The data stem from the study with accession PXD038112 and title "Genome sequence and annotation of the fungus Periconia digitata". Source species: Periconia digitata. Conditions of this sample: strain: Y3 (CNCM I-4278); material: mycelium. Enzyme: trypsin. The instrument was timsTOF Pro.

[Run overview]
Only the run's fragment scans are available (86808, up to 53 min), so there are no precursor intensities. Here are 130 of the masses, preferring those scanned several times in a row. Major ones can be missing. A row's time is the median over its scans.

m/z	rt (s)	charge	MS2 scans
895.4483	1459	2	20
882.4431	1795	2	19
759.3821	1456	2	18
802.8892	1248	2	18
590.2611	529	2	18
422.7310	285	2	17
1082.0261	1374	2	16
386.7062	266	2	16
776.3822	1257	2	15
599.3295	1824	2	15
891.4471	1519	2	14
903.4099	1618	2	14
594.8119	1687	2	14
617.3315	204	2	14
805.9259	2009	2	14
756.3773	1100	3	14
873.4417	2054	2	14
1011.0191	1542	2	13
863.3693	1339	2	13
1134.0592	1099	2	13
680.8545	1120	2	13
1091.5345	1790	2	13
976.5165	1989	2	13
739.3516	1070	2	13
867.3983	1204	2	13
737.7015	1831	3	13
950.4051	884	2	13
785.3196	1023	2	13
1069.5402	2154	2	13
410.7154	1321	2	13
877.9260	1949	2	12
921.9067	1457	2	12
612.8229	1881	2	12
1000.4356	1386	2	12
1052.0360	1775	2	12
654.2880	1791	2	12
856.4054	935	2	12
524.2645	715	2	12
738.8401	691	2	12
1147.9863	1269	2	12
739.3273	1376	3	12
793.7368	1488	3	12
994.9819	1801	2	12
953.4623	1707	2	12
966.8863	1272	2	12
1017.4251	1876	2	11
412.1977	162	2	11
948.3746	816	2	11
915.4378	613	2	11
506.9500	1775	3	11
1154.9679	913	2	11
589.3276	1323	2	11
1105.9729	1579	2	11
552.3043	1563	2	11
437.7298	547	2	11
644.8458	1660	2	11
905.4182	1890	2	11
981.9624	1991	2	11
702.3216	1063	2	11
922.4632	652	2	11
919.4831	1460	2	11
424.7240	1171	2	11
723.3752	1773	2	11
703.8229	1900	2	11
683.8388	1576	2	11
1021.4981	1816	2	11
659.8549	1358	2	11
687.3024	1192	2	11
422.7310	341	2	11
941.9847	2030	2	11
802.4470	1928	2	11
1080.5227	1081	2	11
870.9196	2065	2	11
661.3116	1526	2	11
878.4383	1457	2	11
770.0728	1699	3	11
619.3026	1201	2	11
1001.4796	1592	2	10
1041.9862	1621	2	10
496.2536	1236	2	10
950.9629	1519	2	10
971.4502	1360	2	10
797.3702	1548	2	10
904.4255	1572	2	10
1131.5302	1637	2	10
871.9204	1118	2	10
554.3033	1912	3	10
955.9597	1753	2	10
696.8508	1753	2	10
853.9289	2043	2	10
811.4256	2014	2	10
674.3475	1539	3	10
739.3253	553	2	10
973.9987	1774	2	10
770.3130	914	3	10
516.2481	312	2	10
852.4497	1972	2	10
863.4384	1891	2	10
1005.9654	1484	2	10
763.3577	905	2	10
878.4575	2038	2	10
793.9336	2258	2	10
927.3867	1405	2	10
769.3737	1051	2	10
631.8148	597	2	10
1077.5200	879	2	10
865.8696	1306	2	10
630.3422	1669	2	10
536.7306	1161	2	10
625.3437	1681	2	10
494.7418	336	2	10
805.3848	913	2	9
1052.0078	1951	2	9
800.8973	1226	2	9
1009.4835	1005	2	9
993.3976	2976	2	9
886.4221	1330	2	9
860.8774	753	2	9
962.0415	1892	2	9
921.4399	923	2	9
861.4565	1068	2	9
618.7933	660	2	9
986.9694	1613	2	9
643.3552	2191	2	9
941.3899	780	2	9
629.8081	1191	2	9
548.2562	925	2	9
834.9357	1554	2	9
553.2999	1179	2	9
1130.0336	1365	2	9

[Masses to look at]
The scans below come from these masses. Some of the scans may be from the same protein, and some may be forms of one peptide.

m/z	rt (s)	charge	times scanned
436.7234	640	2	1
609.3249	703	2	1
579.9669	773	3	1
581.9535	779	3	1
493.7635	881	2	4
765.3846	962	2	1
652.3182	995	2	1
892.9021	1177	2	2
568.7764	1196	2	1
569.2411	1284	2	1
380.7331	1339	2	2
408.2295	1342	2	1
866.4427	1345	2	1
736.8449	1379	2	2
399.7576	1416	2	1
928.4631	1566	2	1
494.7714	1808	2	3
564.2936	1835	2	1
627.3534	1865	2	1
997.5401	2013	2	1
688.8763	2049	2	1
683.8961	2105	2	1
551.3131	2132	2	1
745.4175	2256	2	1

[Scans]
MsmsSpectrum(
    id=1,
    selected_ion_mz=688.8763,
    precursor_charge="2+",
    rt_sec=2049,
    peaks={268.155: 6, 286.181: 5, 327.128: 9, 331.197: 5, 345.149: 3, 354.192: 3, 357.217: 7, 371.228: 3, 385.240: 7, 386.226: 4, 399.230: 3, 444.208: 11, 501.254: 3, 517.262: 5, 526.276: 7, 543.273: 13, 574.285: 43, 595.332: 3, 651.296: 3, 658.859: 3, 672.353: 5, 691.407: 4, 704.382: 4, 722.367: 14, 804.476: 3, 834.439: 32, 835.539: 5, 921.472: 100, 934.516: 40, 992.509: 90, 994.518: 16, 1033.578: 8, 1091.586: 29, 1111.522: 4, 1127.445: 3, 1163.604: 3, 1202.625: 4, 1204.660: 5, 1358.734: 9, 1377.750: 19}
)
Marked peaks: y4 517.262; y5 +G 574.285; y7 +FL 834.439; y8 +S 921.472; y9 +A 992.509; y10 +V 1091.586; y11 +L 1204.660; b3 +ATL 286.181; b4 +V 385.240; b12 1202.625; internal LVAS 371.228
Best candidate: ATLVASFLGDQVR
Match probability: 99%
Source protein: Phosphoacetylglucosamine mutase (PDIGIT_LOCUS13418, A0A9W4UTV1)

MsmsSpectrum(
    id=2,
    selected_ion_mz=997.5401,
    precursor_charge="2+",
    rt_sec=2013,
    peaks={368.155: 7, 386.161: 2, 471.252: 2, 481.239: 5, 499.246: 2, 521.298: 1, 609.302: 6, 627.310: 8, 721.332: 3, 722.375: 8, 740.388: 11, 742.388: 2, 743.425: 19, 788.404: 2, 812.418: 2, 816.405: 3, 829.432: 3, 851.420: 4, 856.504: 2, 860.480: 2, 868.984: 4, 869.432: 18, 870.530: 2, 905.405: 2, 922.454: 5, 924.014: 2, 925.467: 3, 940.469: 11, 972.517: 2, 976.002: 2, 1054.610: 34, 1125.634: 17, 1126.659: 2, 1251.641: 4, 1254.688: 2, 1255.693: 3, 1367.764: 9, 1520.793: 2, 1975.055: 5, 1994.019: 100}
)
Marked peaks: y7 743.425; y8 +L 856.504; y10 +PT 1054.610; y11 +A 1125.634; y12 +E 1254.688; y13 +L 1367.764; y16(2+) +QLQ 868.984; b3 +EQQ 386.161; b4 +L 499.246; b5 +Q 627.310; b6 +L 740.388; b7 +E 869.432; b8 +A 940.469; b11 +PTL 1251.641; b14 +PAT 1520.793; y16-NH3(2+) 860.480; y17-H2O(2+) 924.014; b3-H2O 368.155; b4-H2O 481.239; b5-H2O 609.302; b6-H2O 722.375; b7-H2O 851.420; b8-H2O 922.454; a4 471.252; y12 13C 1255.693
Best candidate: EQQLQLEAPTLPATEVVK
Match probability: 99%
Source protein: RRM domain-containing protein (PDIGIT_LOCUS11785, A0A9W4UNQ6)

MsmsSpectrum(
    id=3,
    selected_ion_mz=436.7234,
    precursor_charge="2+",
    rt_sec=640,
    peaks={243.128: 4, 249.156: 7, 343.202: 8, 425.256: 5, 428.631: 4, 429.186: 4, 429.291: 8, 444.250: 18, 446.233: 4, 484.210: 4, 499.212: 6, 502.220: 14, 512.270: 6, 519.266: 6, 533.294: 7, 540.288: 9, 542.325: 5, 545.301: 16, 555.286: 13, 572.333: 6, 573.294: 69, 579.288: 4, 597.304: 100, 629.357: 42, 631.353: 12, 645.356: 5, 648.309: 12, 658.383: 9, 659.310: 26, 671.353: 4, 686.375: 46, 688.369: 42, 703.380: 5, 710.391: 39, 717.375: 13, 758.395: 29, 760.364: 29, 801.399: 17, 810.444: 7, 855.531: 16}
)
Marked peaks: y3 +PAR 343.202; y4 +T 444.250; y5 +E 573.294; y6 +L 686.375; y7 +D 801.399; b4 429.186; y5-H2O 555.286
Best candidate: ADLETPAR
Match probability: 95%
Source protein: Phosphoacetylglucosamine mutase (PDIGIT_LOCUS13418, A0A9W4UTV1)

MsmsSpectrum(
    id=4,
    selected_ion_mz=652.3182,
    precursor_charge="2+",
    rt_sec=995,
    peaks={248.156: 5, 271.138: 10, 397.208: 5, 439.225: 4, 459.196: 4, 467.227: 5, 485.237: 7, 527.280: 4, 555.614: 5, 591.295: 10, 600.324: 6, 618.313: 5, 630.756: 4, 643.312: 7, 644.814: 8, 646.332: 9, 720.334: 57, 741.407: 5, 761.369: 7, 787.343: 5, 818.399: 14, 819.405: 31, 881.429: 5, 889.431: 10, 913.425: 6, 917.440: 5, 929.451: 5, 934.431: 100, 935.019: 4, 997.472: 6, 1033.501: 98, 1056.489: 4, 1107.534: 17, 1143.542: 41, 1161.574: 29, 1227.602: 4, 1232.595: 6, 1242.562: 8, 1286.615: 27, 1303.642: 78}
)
Marked peaks: y2 +TK 248.156; y5 +DVE 591.295; y6 +E 720.334; y7 +V 819.405; y8 +D 934.431; y9 +V 1033.501; y10 +Q 1161.574; y11 +A 1232.595; b3 +AAQ 271.138; b5 +VD 485.237; b10 1056.489; y10-H2O 1143.542; b5-H2O 467.227; precursor-H2O(2+) 643.312
Best candidate: AAQVDVEDVETK
Match probability: 99%
Source protein: RRM domain-containing protein (PDIGIT_LOCUS11785, A0A9W4UNQ6)

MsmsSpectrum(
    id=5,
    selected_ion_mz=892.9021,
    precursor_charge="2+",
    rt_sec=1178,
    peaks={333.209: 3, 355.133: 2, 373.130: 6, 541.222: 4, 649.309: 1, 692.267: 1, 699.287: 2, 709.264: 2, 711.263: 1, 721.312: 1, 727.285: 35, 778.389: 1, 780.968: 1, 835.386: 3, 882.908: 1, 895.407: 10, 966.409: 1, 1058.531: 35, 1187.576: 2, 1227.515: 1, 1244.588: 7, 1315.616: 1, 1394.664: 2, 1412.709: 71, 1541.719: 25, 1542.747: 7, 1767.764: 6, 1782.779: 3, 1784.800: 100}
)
Marked peaks: y3 +SVK 333.209; y10 1058.531; y11 +E 1187.576; y12 +G 1244.588; y13 +A 1315.616; y14 +P 1412.709; y15 +E 1541.719; y16(2+) +Q 835.386; b3 +DQE 373.130; b5 +PA 541.222; b7 +GE 727.285; b10 +PAA 966.409; y13-H2O(2+) 649.309; y14-H2O 1394.664; b7-H2O 709.264; a7 699.287; precursor 1784.800
Best candidate: DQEPAGEPAAEEEVSVK
Match probability: 99%
Source protein: RRM domain-containing protein (PDIGIT_LOCUS11785, A0A9W4UNQ6)

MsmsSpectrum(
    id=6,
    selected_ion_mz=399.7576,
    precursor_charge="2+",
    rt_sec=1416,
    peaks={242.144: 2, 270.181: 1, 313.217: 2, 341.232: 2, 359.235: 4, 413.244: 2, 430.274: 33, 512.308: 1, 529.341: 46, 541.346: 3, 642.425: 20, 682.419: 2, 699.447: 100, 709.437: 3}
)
Marked peaks: y3 +ALR 359.235; y4 +A 430.274; y5 +V 529.341; y6 +L 642.425; y7 +G 699.447; b3 +VGL 270.181; y4-NH3 413.244; y7-NH3 682.419
Best candidate: VGLVAALR
Match probability: 99%
Source protein: Phosphoacetylglucosamine mutase (PDIGIT_LOCUS13418, A0A9W4UTV1)

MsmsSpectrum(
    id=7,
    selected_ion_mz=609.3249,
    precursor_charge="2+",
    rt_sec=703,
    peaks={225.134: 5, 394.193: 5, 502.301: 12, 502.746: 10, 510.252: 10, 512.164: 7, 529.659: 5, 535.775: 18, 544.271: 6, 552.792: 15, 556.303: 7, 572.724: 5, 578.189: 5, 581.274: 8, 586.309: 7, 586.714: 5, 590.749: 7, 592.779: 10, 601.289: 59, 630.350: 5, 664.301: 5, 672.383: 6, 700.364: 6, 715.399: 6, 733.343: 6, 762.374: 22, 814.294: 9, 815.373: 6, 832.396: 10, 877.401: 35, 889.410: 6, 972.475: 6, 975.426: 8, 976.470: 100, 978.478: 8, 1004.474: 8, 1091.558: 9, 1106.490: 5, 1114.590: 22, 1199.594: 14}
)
Marked peaks: y7 762.374; y8 +D 877.401; y9 +V 976.470; b9 972.475; y10-NH3(2+) 544.271
Best candidate: LKVDC(cam)TPTGVK
Match probability: 99%
Source protein: Phosphoacetylglucosamine mutase (PDIGIT_LOCUS13418, A0A9W4UTV1)

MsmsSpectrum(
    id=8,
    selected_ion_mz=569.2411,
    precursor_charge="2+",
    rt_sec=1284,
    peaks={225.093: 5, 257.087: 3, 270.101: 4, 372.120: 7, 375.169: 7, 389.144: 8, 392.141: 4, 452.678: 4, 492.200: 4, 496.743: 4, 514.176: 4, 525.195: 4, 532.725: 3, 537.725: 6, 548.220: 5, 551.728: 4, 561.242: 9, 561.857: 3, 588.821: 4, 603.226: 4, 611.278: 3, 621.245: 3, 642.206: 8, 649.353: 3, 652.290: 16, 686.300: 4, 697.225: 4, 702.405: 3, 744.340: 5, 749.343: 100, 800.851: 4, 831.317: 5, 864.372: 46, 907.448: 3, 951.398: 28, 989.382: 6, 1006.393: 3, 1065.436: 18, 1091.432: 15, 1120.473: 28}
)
Marked peaks: y6 652.290; y7 +P 749.343; y8 +D 864.372; y9 +S 951.398; b3 +WSD 389.144; internal DEF 392.141
Best candidate: WSDPGDEFGK
Match probability: 90%
Source protein: ML-like domain-containing protein (PDIGIT_LOCUS11043, A0A9W4XN02)

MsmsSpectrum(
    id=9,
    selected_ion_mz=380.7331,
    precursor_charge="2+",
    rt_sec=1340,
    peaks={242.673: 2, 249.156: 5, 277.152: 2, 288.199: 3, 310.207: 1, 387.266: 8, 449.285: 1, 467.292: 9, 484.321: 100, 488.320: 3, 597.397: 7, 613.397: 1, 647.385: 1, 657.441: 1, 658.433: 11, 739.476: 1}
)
Marked peaks: y4 387.266; y5 +P 484.321; y6 +L 597.397; b2 +YL 277.152; a2 249.156
Best candidate: YLPAAIL
Match probability: 45%
Alternatives: YLPAALL 45%
Mass alone cannot separate the I and L versions.
Source protein: ML-like domain-containing protein (PDIGIT_LOCUS11043, A0A9W4XN02)

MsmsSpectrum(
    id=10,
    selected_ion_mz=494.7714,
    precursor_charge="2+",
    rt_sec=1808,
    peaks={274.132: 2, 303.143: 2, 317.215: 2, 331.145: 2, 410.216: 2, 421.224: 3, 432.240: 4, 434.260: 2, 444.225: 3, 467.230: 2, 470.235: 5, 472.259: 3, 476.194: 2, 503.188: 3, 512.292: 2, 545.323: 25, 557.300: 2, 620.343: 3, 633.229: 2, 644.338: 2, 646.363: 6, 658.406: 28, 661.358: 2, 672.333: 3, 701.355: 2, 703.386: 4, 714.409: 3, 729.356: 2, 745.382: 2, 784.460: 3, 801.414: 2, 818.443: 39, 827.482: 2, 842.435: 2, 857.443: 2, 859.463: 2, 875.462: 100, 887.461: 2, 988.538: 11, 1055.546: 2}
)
Marked peaks: y3 +GLK 317.215; y4 +D 432.240; y5 +L 545.323; y6 +L 658.406; y7 +C(cam) 818.443; y8 +G 875.462; b3 +LGC(cam) 331.145; b4 +L 444.225; b5 +L 557.300; b6 +D 672.333; b7 +G 729.356; b8 +L 842.435; y7-NH3 801.414; y8-H2O 857.443; a3 303.143; a6 644.338; a7 701.355; precursor 988.538
Best candidate: LGC(cam)LLDGLK
Match probability: 99%
Source protein: Phosphoacetylglucosamine mutase (PDIGIT_LOCUS13418, A0A9W4UTV1)

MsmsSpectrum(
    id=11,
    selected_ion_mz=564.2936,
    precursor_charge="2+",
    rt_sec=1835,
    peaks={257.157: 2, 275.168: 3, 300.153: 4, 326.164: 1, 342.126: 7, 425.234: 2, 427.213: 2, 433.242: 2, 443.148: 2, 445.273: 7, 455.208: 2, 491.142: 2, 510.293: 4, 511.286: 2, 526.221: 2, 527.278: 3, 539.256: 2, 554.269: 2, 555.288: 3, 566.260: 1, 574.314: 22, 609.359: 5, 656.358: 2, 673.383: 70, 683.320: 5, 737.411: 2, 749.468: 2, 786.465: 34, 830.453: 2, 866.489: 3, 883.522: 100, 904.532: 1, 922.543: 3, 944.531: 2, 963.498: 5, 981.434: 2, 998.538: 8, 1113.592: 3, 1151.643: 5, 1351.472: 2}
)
Marked peaks: y2 +QK 275.168; y4 +AV 445.273; y5 +E 574.314; y6 +V 673.383; y7 +I 786.465; y8 +P 883.522; y9 +D 998.538; b3 +(ac)-SDP 342.126; b4 +I 455.208; b5 +V 554.269; b6 +E 683.320; y2-H2O 257.157; y6-NH3 656.358; y8-NH3 866.489; a4 427.213; precursor-H2O(2+) 555.288; internal VEA 300.153; internal DPIV 425.234; internal PIVEAV 609.359
Best candidate: (ac)-SDPIVEAVQK
Match probability: 99%
Source protein: Phosphoacetylglucosamine mutase (PDIGIT_LOCUS13418, A0A9W4UTV1)

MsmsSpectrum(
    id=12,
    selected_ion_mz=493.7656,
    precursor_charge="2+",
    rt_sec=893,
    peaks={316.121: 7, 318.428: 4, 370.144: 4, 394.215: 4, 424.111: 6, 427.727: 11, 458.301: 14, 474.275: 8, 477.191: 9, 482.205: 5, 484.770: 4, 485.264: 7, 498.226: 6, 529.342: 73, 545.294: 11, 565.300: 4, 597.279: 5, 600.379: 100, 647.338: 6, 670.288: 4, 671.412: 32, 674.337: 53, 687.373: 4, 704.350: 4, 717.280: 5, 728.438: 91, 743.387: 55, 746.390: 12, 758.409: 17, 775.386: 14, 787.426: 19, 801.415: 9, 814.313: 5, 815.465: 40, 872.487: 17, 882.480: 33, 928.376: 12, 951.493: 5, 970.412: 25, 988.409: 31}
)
Marked peaks: y4 458.301; y5 +A 529.342; y6 +A 600.379; y7 +A 671.412; y8 +G 728.438; y9 +S 815.465; y10 +G 872.487; b4 316.121; precursor-H2O(2+) 484.770; precursor-NH3(2+) 485.264
Best candidate: NGSGAAAGLLR
Match probability: 99%
Source protein: ML-like domain-containing protein (PDIGIT_LOCUS11043, A0A9W4XN02)

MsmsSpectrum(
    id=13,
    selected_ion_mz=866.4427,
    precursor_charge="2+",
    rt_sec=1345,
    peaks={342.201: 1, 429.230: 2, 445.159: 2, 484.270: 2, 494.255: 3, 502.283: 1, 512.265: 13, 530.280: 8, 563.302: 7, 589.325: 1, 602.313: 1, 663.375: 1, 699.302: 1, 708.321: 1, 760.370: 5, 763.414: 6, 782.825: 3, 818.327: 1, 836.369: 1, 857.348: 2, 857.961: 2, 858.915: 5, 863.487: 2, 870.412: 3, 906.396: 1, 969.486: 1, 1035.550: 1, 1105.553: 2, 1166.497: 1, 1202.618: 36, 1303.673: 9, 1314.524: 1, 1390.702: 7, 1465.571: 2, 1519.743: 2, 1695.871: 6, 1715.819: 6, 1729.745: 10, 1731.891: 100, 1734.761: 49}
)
Marked peaks: y5 563.302; y7 +TV 763.414; y10 +DQV 1105.553; y11 +P 1202.618; y12 +T 1303.673; y13 +S 1390.702; y14 +E 1519.743; y14(2+) 760.370; b3 +VIE 342.201; b4 +S 429.230; b5 +T 530.280; b8 +PDQ 870.412; b9 +V 969.486; b5-H2O 512.265; a5 502.283; precursor 1731.891
Best candidate: VIESTPDQVTVSETVK
Match probability: 99%
Source protein: RRM domain-containing protein (PDIGIT_LOCUS11785, A0A9W4UNQ6)

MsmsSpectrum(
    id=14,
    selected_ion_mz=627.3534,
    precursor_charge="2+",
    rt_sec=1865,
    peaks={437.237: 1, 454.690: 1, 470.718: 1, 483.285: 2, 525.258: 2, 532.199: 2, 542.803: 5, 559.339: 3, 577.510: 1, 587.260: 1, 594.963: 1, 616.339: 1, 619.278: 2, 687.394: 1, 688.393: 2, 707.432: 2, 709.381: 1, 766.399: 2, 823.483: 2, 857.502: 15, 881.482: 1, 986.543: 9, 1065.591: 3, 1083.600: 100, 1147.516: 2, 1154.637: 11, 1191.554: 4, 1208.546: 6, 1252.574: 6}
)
Marked peaks: y5 559.339; y6 +Q 687.394; y8 +GL 857.502; y9 +E 986.543; y10 +P 1083.600; y11 +A 1154.637; b8 766.399; y10-H2O 1065.591; internal PEGLQ 525.258
Best candidate: VAPEGLQALIDK
Match probability: 99%
Source protein: Phosphoacetylglucosamine mutase (PDIGIT_LOCUS13418, A0A9W4UTV1)

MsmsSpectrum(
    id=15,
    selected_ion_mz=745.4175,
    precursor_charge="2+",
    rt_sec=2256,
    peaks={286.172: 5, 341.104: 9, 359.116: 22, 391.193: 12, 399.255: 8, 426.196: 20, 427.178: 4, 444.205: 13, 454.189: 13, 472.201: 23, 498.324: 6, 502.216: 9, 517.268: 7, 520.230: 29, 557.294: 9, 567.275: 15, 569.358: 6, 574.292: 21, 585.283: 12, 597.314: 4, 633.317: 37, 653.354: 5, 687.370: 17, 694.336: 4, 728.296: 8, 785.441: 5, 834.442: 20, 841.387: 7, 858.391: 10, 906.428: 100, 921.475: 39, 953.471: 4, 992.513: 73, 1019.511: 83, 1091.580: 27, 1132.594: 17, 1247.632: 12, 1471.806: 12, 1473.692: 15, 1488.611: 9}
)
Relative to scan 1, this peptide measures about 113.08 Da heavier. Shared peaks include that scan's y4, y5, y7, y8, y9 and y10. Shifted by that mass: scan 1's b3 to 399.255 (b4 here), b4 to 498.324 (b5 here).
Marked peaks: y4 517.268; y5 +G 574.292; y6 +L 687.370; y7 +F 834.442; y8 +S 921.475; y9 +A 992.513; y10 +V 1091.580; y12(2+) +TL 653.354; b3 +IAT 286.172; b4 +L 399.255; b5 +V 498.324; b6 +A 569.358; b8-H2O 785.441
Best candidate: IATLVASFLGDQVR
Match probability: 99%
Source protein: Phosphoacetylglucosamine mutase (PDIGIT_LOCUS13418, A0A9W4UTV1)
Probably mixed in: ENDILC(cam)LLESER [z=2] - b3 359.116; y3 391.193; b4 472.201; y4 520.230; b5 585.283; y5 633.317; b7 858.391; y7 906.428; y8 1019.511; y9 1132.594

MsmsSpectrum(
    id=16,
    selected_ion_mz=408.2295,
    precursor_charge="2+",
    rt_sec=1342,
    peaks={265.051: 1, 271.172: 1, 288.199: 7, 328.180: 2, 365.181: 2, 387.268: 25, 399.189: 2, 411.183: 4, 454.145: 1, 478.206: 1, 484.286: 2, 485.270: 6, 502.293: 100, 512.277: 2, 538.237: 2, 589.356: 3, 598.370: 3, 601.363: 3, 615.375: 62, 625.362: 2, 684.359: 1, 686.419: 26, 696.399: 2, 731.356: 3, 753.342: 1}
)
Marked peaks: y2 +LR 288.199; y3 +V 387.268; y4 +D 502.293; y5 +L 615.375; y6 +A 686.419; y2-NH3 271.172; y4-H2O 484.286; y4-NH3 485.270; b4-H2O 411.183
Best candidate: EALDVLR
Match probability: 99%
Source protein: Phosphoacetylglucosamine mutase (PDIGIT_LOCUS13418, A0A9W4UTV1)

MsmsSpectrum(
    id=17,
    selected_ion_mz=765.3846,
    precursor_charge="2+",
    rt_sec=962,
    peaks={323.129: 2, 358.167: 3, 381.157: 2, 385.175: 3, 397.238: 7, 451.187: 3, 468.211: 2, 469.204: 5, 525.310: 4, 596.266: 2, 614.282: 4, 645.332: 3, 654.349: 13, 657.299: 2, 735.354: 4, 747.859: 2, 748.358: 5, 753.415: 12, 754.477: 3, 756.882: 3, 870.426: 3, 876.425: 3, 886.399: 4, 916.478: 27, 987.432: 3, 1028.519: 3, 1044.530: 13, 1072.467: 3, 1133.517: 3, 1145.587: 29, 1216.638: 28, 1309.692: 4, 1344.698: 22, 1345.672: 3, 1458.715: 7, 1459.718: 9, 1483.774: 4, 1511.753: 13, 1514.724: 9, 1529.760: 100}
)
Marked peaks: y4 525.310; y5 +E 654.349; y6 +V 753.415; y7 +Y 916.478; y8 +Q 1044.530; y9 +T 1145.587; y10 +A 1216.638; y12 +GA 1344.698; y13 +N 1458.715; b5 385.175; b7 +TQ 614.282; b9 +YV 876.425; b11 +EQ 1133.517; b6-H2O 468.211; b6-NH3 469.204; b7-H2O 596.266; b10-H2O 987.432; precursor-NH3(2+) 756.882; precursor 1529.760; y13 13C 1459.718
Best candidate: ANGAATQYVEQHLK
Match probability: 99%
Source protein: Phosphoacetylglucosamine mutase (PDIGIT_LOCUS13418, A0A9W4UTV1)

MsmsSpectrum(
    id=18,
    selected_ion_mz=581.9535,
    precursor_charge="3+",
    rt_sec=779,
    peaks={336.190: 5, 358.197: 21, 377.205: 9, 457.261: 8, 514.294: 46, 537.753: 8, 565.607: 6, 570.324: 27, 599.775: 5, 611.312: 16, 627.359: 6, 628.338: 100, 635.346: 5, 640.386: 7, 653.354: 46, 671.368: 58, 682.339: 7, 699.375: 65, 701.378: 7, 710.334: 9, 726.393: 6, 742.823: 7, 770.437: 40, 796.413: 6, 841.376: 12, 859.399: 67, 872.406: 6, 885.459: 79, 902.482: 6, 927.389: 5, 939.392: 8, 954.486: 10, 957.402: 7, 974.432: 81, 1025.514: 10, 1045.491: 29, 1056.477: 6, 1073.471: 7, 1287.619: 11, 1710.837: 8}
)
Marked peaks: y6 514.294; y7 +N 628.338; y8 +A 699.375; y9 +C(cam) 859.399; y10 +D 974.432; y13 +LTV 1287.619; b6 570.324; b7 +T 671.368; b7(2+) 336.190; b8 +V 770.437; b9 +D 885.459; b10 +C(cam) 1045.491; y7-NH3 611.312; y8-NH3 682.339; y10-NH3 957.402; y11-NH3 1056.477; b7-H2O 653.354; b8-NH3(2+) 377.205
Best candidate: KPSGSLTVDC(cam)ANGVGGPK
Match probability: 90%
Source protein: Phosphoacetylglucosamine mutase (PDIGIT_LOCUS13418, A0A9W4UTV1)

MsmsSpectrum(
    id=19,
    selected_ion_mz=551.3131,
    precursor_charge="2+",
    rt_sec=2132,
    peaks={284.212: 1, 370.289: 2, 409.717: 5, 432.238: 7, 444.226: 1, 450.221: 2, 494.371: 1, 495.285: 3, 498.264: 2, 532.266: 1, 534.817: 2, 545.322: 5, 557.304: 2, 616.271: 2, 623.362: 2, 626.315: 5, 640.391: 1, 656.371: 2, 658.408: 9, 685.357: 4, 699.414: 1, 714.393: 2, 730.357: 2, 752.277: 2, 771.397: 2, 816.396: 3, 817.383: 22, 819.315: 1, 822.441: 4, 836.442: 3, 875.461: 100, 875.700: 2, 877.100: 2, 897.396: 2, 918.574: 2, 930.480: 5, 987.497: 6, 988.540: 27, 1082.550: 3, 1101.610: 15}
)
Compared with scan 10, this peptide measures about 113.08 Da heavier. Shared peaks include that scan's y4, y5, y6 and y8. Moved by the same mass: scan 10's b3 to 444.226 (b4 here), b4 to 557.304 (b5 here).
Marked peaks: y4 432.238; y5 +L 545.322; y6 +L 658.408; y7(2+) +C(cam) 409.717; y8 +G 875.461; y9 +L 988.540; b4 444.226; b5 +L 557.304; y6-H2O 640.391
Best candidate: LLGC(cam)LLDGLK
Match probability: 99%
Source protein: Phosphoacetylglucosamine mutase (PDIGIT_LOCUS13418, A0A9W4UTV1)

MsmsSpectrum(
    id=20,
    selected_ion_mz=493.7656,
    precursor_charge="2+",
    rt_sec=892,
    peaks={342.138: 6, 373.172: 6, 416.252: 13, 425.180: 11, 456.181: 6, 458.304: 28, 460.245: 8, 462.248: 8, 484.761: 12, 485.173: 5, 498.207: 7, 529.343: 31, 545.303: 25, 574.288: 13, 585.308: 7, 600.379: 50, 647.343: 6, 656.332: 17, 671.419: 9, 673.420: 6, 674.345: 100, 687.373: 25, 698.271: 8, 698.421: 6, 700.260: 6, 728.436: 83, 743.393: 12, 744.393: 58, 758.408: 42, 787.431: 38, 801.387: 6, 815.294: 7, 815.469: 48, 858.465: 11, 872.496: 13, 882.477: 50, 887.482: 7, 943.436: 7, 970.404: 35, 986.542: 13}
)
The same precursor as scan 12 and at about the same time. Shared peaks include that scan's y4, y5, y6, y7, y8, y9 and y10.
Marked peaks: y4 458.304; y5 +A 529.343; y6 +A 600.379; y7 +A 671.419; y8 +G 728.436; y9 +S 815.469; y10 +G 872.496; precursor-H2O(2+) 484.761
Best candidate: NGSGAAAGLLR
Match probability: 99%
Source protein: ML-like domain-containing protein (PDIGIT_LOCUS11043, A0A9W4XN02)

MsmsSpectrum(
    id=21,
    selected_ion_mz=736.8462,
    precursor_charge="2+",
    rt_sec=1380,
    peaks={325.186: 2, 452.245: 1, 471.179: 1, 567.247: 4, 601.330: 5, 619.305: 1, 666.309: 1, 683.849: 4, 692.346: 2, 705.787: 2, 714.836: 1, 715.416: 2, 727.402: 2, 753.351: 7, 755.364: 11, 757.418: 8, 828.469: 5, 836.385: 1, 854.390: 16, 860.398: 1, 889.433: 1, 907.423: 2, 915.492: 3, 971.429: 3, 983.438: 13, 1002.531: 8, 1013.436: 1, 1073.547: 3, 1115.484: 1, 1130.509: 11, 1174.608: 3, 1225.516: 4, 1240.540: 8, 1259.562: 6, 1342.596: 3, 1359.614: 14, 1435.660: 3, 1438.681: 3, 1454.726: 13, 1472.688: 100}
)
Marked peaks: y7 755.364; y9 +TD 971.429; y11 +GS 1115.484; y13 +PF 1359.614; y13-NH3 1342.596
Best candidate: LPFGSTDPSPSPDR
Match probability: 90%
Source protein: ML-like domain-containing protein (PDIGIT_LOCUS11043, A0A9W4XN02)

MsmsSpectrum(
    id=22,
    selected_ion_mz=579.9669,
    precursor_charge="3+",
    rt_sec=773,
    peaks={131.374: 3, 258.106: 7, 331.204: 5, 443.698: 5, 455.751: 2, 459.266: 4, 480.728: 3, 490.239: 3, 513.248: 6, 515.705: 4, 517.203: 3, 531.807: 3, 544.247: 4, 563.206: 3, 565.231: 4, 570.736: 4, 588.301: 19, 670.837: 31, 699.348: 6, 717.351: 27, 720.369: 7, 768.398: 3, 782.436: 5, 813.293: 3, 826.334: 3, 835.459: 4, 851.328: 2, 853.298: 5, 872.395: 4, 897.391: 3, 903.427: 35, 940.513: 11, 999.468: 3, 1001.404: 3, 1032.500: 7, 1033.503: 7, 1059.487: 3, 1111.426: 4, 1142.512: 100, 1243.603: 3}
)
Marked peaks: y9 940.513; y12 +TDS 1243.603; y13(2+) +P 670.837; y14(2+) +V 720.369
Best candidate: GAAVVPTDSPAATEKPAR
Match probability: 45%
Source protein: RRM domain-containing protein (PDIGIT_LOCUS11785, A0A9W4UNQ6), if the peptide is right

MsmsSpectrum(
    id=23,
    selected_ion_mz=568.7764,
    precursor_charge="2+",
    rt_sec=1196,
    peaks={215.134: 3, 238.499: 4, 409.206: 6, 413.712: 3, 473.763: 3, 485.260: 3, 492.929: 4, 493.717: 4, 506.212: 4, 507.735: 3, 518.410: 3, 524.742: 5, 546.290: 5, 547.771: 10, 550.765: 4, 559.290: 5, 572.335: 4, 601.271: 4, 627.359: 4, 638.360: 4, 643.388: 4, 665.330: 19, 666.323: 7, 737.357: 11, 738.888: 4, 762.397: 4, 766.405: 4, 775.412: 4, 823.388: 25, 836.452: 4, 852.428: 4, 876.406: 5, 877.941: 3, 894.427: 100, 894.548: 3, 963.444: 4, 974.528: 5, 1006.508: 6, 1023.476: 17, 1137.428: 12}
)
Marked peaks: y5 665.330; y7 +SA 823.388; y8 +A 894.427; y9 +E 1023.476; b6 601.271; y8-H2O 876.406; a2 215.134
Best candidate: LEASAEFVDR
Match probability: 99%
Source protein: ML-like domain-containing protein (PDIGIT_LOCUS11043, A0A9W4XN02)

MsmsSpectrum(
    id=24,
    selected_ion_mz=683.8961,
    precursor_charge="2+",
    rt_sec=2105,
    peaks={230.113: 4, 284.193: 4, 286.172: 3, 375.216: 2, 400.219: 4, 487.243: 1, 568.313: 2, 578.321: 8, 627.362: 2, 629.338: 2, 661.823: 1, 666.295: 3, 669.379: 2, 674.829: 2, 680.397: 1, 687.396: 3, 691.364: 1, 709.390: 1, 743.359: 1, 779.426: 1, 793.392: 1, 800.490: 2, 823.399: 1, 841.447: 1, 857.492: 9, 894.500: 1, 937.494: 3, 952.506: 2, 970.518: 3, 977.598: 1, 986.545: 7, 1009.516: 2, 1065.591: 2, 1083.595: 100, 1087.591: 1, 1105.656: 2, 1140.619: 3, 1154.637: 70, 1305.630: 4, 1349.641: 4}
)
Compared with scan 14, this peptide measures about 113.09 Da heavier. Recurring here: scan 14's y6, y8, y9, y10 and y11.
Marked peaks: y3 +IDK 375.216; y6 +QAL 687.396; y7 +L 800.490; y8 +G 857.492; y9 +E 986.545; y10 +P 1083.595; y11 +A 1154.637; y12(2+) +V 627.362; b3 +LVA 284.193; b7 680.397; b11 1105.656; y6-H2O 669.379; y10-H2O 1065.591
Best candidate: LVAPEGLQALIDK
Match probability: 99%
Source protein: Phosphoacetylglucosamine mutase (PDIGIT_LOCUS13418, A0A9W4UTV1)

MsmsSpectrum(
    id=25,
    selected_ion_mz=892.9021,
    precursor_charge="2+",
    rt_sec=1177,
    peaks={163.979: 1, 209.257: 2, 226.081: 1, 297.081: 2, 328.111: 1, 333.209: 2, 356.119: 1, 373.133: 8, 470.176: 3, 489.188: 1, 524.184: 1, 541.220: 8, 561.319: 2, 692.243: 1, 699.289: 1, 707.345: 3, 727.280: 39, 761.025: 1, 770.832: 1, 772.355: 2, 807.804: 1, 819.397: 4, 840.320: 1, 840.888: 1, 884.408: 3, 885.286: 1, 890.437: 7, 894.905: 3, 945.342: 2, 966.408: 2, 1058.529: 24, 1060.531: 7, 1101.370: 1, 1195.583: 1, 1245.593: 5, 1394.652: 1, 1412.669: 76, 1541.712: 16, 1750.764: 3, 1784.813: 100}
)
Same precursor as scan 5 and at about the same time. Recurring here: that scan's b3, b5, b7, b10, y3, y10 and y15.
Marked peaks: y3 +SVK 333.209; y5 +EV 561.319; y7 +EE 819.397; y8 +A 890.437; y10 +PA 1058.529; y14 1412.669; y15 +E 1541.712; b3 +DQE 373.133; b4 +P 470.176; b5 +A 541.220; b7 +GE 727.280; b10 +PAA 966.408; y14-H2O 1394.652; b2-H2O 226.081; a7 699.289
Best candidate: DQEPAGEPAAEEEVSVK
Match probability: 99%
Source protein: RRM domain-containing protein (PDIGIT_LOCUS11785, A0A9W4UNQ6)

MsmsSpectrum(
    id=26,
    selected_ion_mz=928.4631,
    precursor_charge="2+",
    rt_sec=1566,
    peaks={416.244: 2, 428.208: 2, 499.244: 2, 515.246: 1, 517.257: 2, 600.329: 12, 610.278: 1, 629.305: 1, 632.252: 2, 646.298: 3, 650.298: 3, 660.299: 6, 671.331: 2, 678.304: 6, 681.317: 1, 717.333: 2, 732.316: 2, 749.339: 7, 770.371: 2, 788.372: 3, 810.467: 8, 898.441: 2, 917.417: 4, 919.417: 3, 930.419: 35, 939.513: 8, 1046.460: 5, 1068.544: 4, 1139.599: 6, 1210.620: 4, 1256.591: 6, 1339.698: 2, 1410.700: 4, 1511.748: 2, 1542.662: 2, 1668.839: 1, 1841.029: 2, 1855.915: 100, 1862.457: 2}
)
Marked peaks: y4 416.244; y6 +PS 600.329; y8 +PI 810.467; y9 +E 939.513; y10 +E 1068.544; y11 +A 1139.599; y12 +A 1210.620; y14 +AE 1410.700; b6 517.257; b7 +E 646.298; b8 +A 717.333; b9 +A 788.372; b10 +E 917.417; b11 +E 1046.460; b13 +PI 1256.591; b5-H2O 428.208; b6-H2O 499.244; b9-H2O 770.371; precursor 1855.915
Best candidate: STGSIAEAAEEPIPSPATK
Match probability: 99%
Source protein: RRM domain-containing protein (PDIGIT_LOCUS11785, A0A9W4UNQ6)

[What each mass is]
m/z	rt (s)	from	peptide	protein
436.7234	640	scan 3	ADLETPAR	Phosphoacetylglucosamine mutase (A0A9W4UTV1)
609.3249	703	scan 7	LKVDC(cam)TPTGVK	Phosphoacetylglucosamine mutase (A0A9W4UTV1)
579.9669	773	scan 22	GAAVVPTDSPAATEKPAR (only a guess)	RRM domain-containing protein (A0A9W4UNQ6), if the peptide is right
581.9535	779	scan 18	KPSGSLTVDC(cam)ANGVGGPK	Phosphoacetylglucosamine mutase (A0A9W4UTV1)
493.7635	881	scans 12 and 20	NGSGAAAGLLR	ML-like domain-containing protein (A0A9W4XN02)
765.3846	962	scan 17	ANGAATQYVEQHLK	Phosphoacetylglucosamine mutase (A0A9W4UTV1)
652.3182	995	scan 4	AAQVDVEDVETK	RRM domain-containing protein (A0A9W4UNQ6)
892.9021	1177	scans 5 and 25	DQEPAGEPAAEEEVSVK	RRM domain-containing protein (A0A9W4UNQ6)
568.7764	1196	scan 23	LEASAEFVDR	ML-like domain-containing protein (A0A9W4XN02)
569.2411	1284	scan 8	WSDPGDEFGK	ML-like domain-containing protein (A0A9W4XN02)
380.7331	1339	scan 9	YLPAAIL (I or L uncertain)	ML-like domain-containing protein (A0A9W4XN02)
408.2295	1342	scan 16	EALDVLR	Phosphoacetylglucosamine mutase (A0A9W4UTV1)
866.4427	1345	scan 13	VIESTPDQVTVSETVK	RRM domain-containing protein (A0A9W4UNQ6)
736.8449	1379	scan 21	LPFGSTDPSPSPDR	ML-like domain-containing protein (A0A9W4XN02)
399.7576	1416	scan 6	VGLVAALR	Phosphoacetylglucosamine mutase (A0A9W4UTV1)
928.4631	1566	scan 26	STGSIAEAAEEPIPSPATK	RRM domain-containing protein (A0A9W4UNQ6)
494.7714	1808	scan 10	LGC(cam)LLDGLK	Phosphoacetylglucosamine mutase (A0A9W4UTV1)
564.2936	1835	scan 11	(ac)-SDPIVEAVQK	Phosphoacetylglucosamine mutase (A0A9W4UTV1)
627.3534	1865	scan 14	VAPEGLQALIDK	Phosphoacetylglucosamine mutase (A0A9W4UTV1)
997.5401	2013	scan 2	EQQLQLEAPTLPATEVVK	RRM domain-containing protein (A0A9W4UNQ6)
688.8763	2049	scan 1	ATLVASFLGDQVR	Phosphoacetylglucosamine mutase (A0A9W4UTV1)
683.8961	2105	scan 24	LVAPEGLQALIDK	Phosphoacetylglucosamine mutase (A0A9W4UTV1)
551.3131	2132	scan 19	LLGC(cam)LLDGLK	Phosphoacetylglucosamine mutase (A0A9W4UTV1)
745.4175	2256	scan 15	IATLVASFLGDQVR	Phosphoacetylglucosamine mutase (A0A9W4UTV1)

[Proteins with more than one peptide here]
- Scans 1, 3, 6, 7, 10, 11, 14, 15, 16, 17, 18, 19 and 24: 13 peptides of Phosphoacetylglucosamine mutase (PDIGIT_LOCUS13418, A0A9W4UTV1). These scans cover residues 2-11, 63-70, 138-145, 159-168, 225-242, 328-341, 359-383, 428-434 and 499-511 of its 561 residues.
- Scans 2, 4, 5, 13, 25 and 26: 5 peptides of RRM domain-containing protein (PDIGIT_LOCUS11785, A0A9W4UNQ6). These scans cover residues 154-165, 174-190, 444-477 and 516-534 of its 544 residues. Scan 22 may belong here too.
- Scans 8, 9, 12, 20, 21 and 23: 5 peptides of ML-like domain-containing protein (PDIGIT_LOCUS11043, A0A9W4XN02). These scans cover residues 400-409, 524-530, 1234-1244, 1365-1378 and 1443-1452 of its 1472 residues.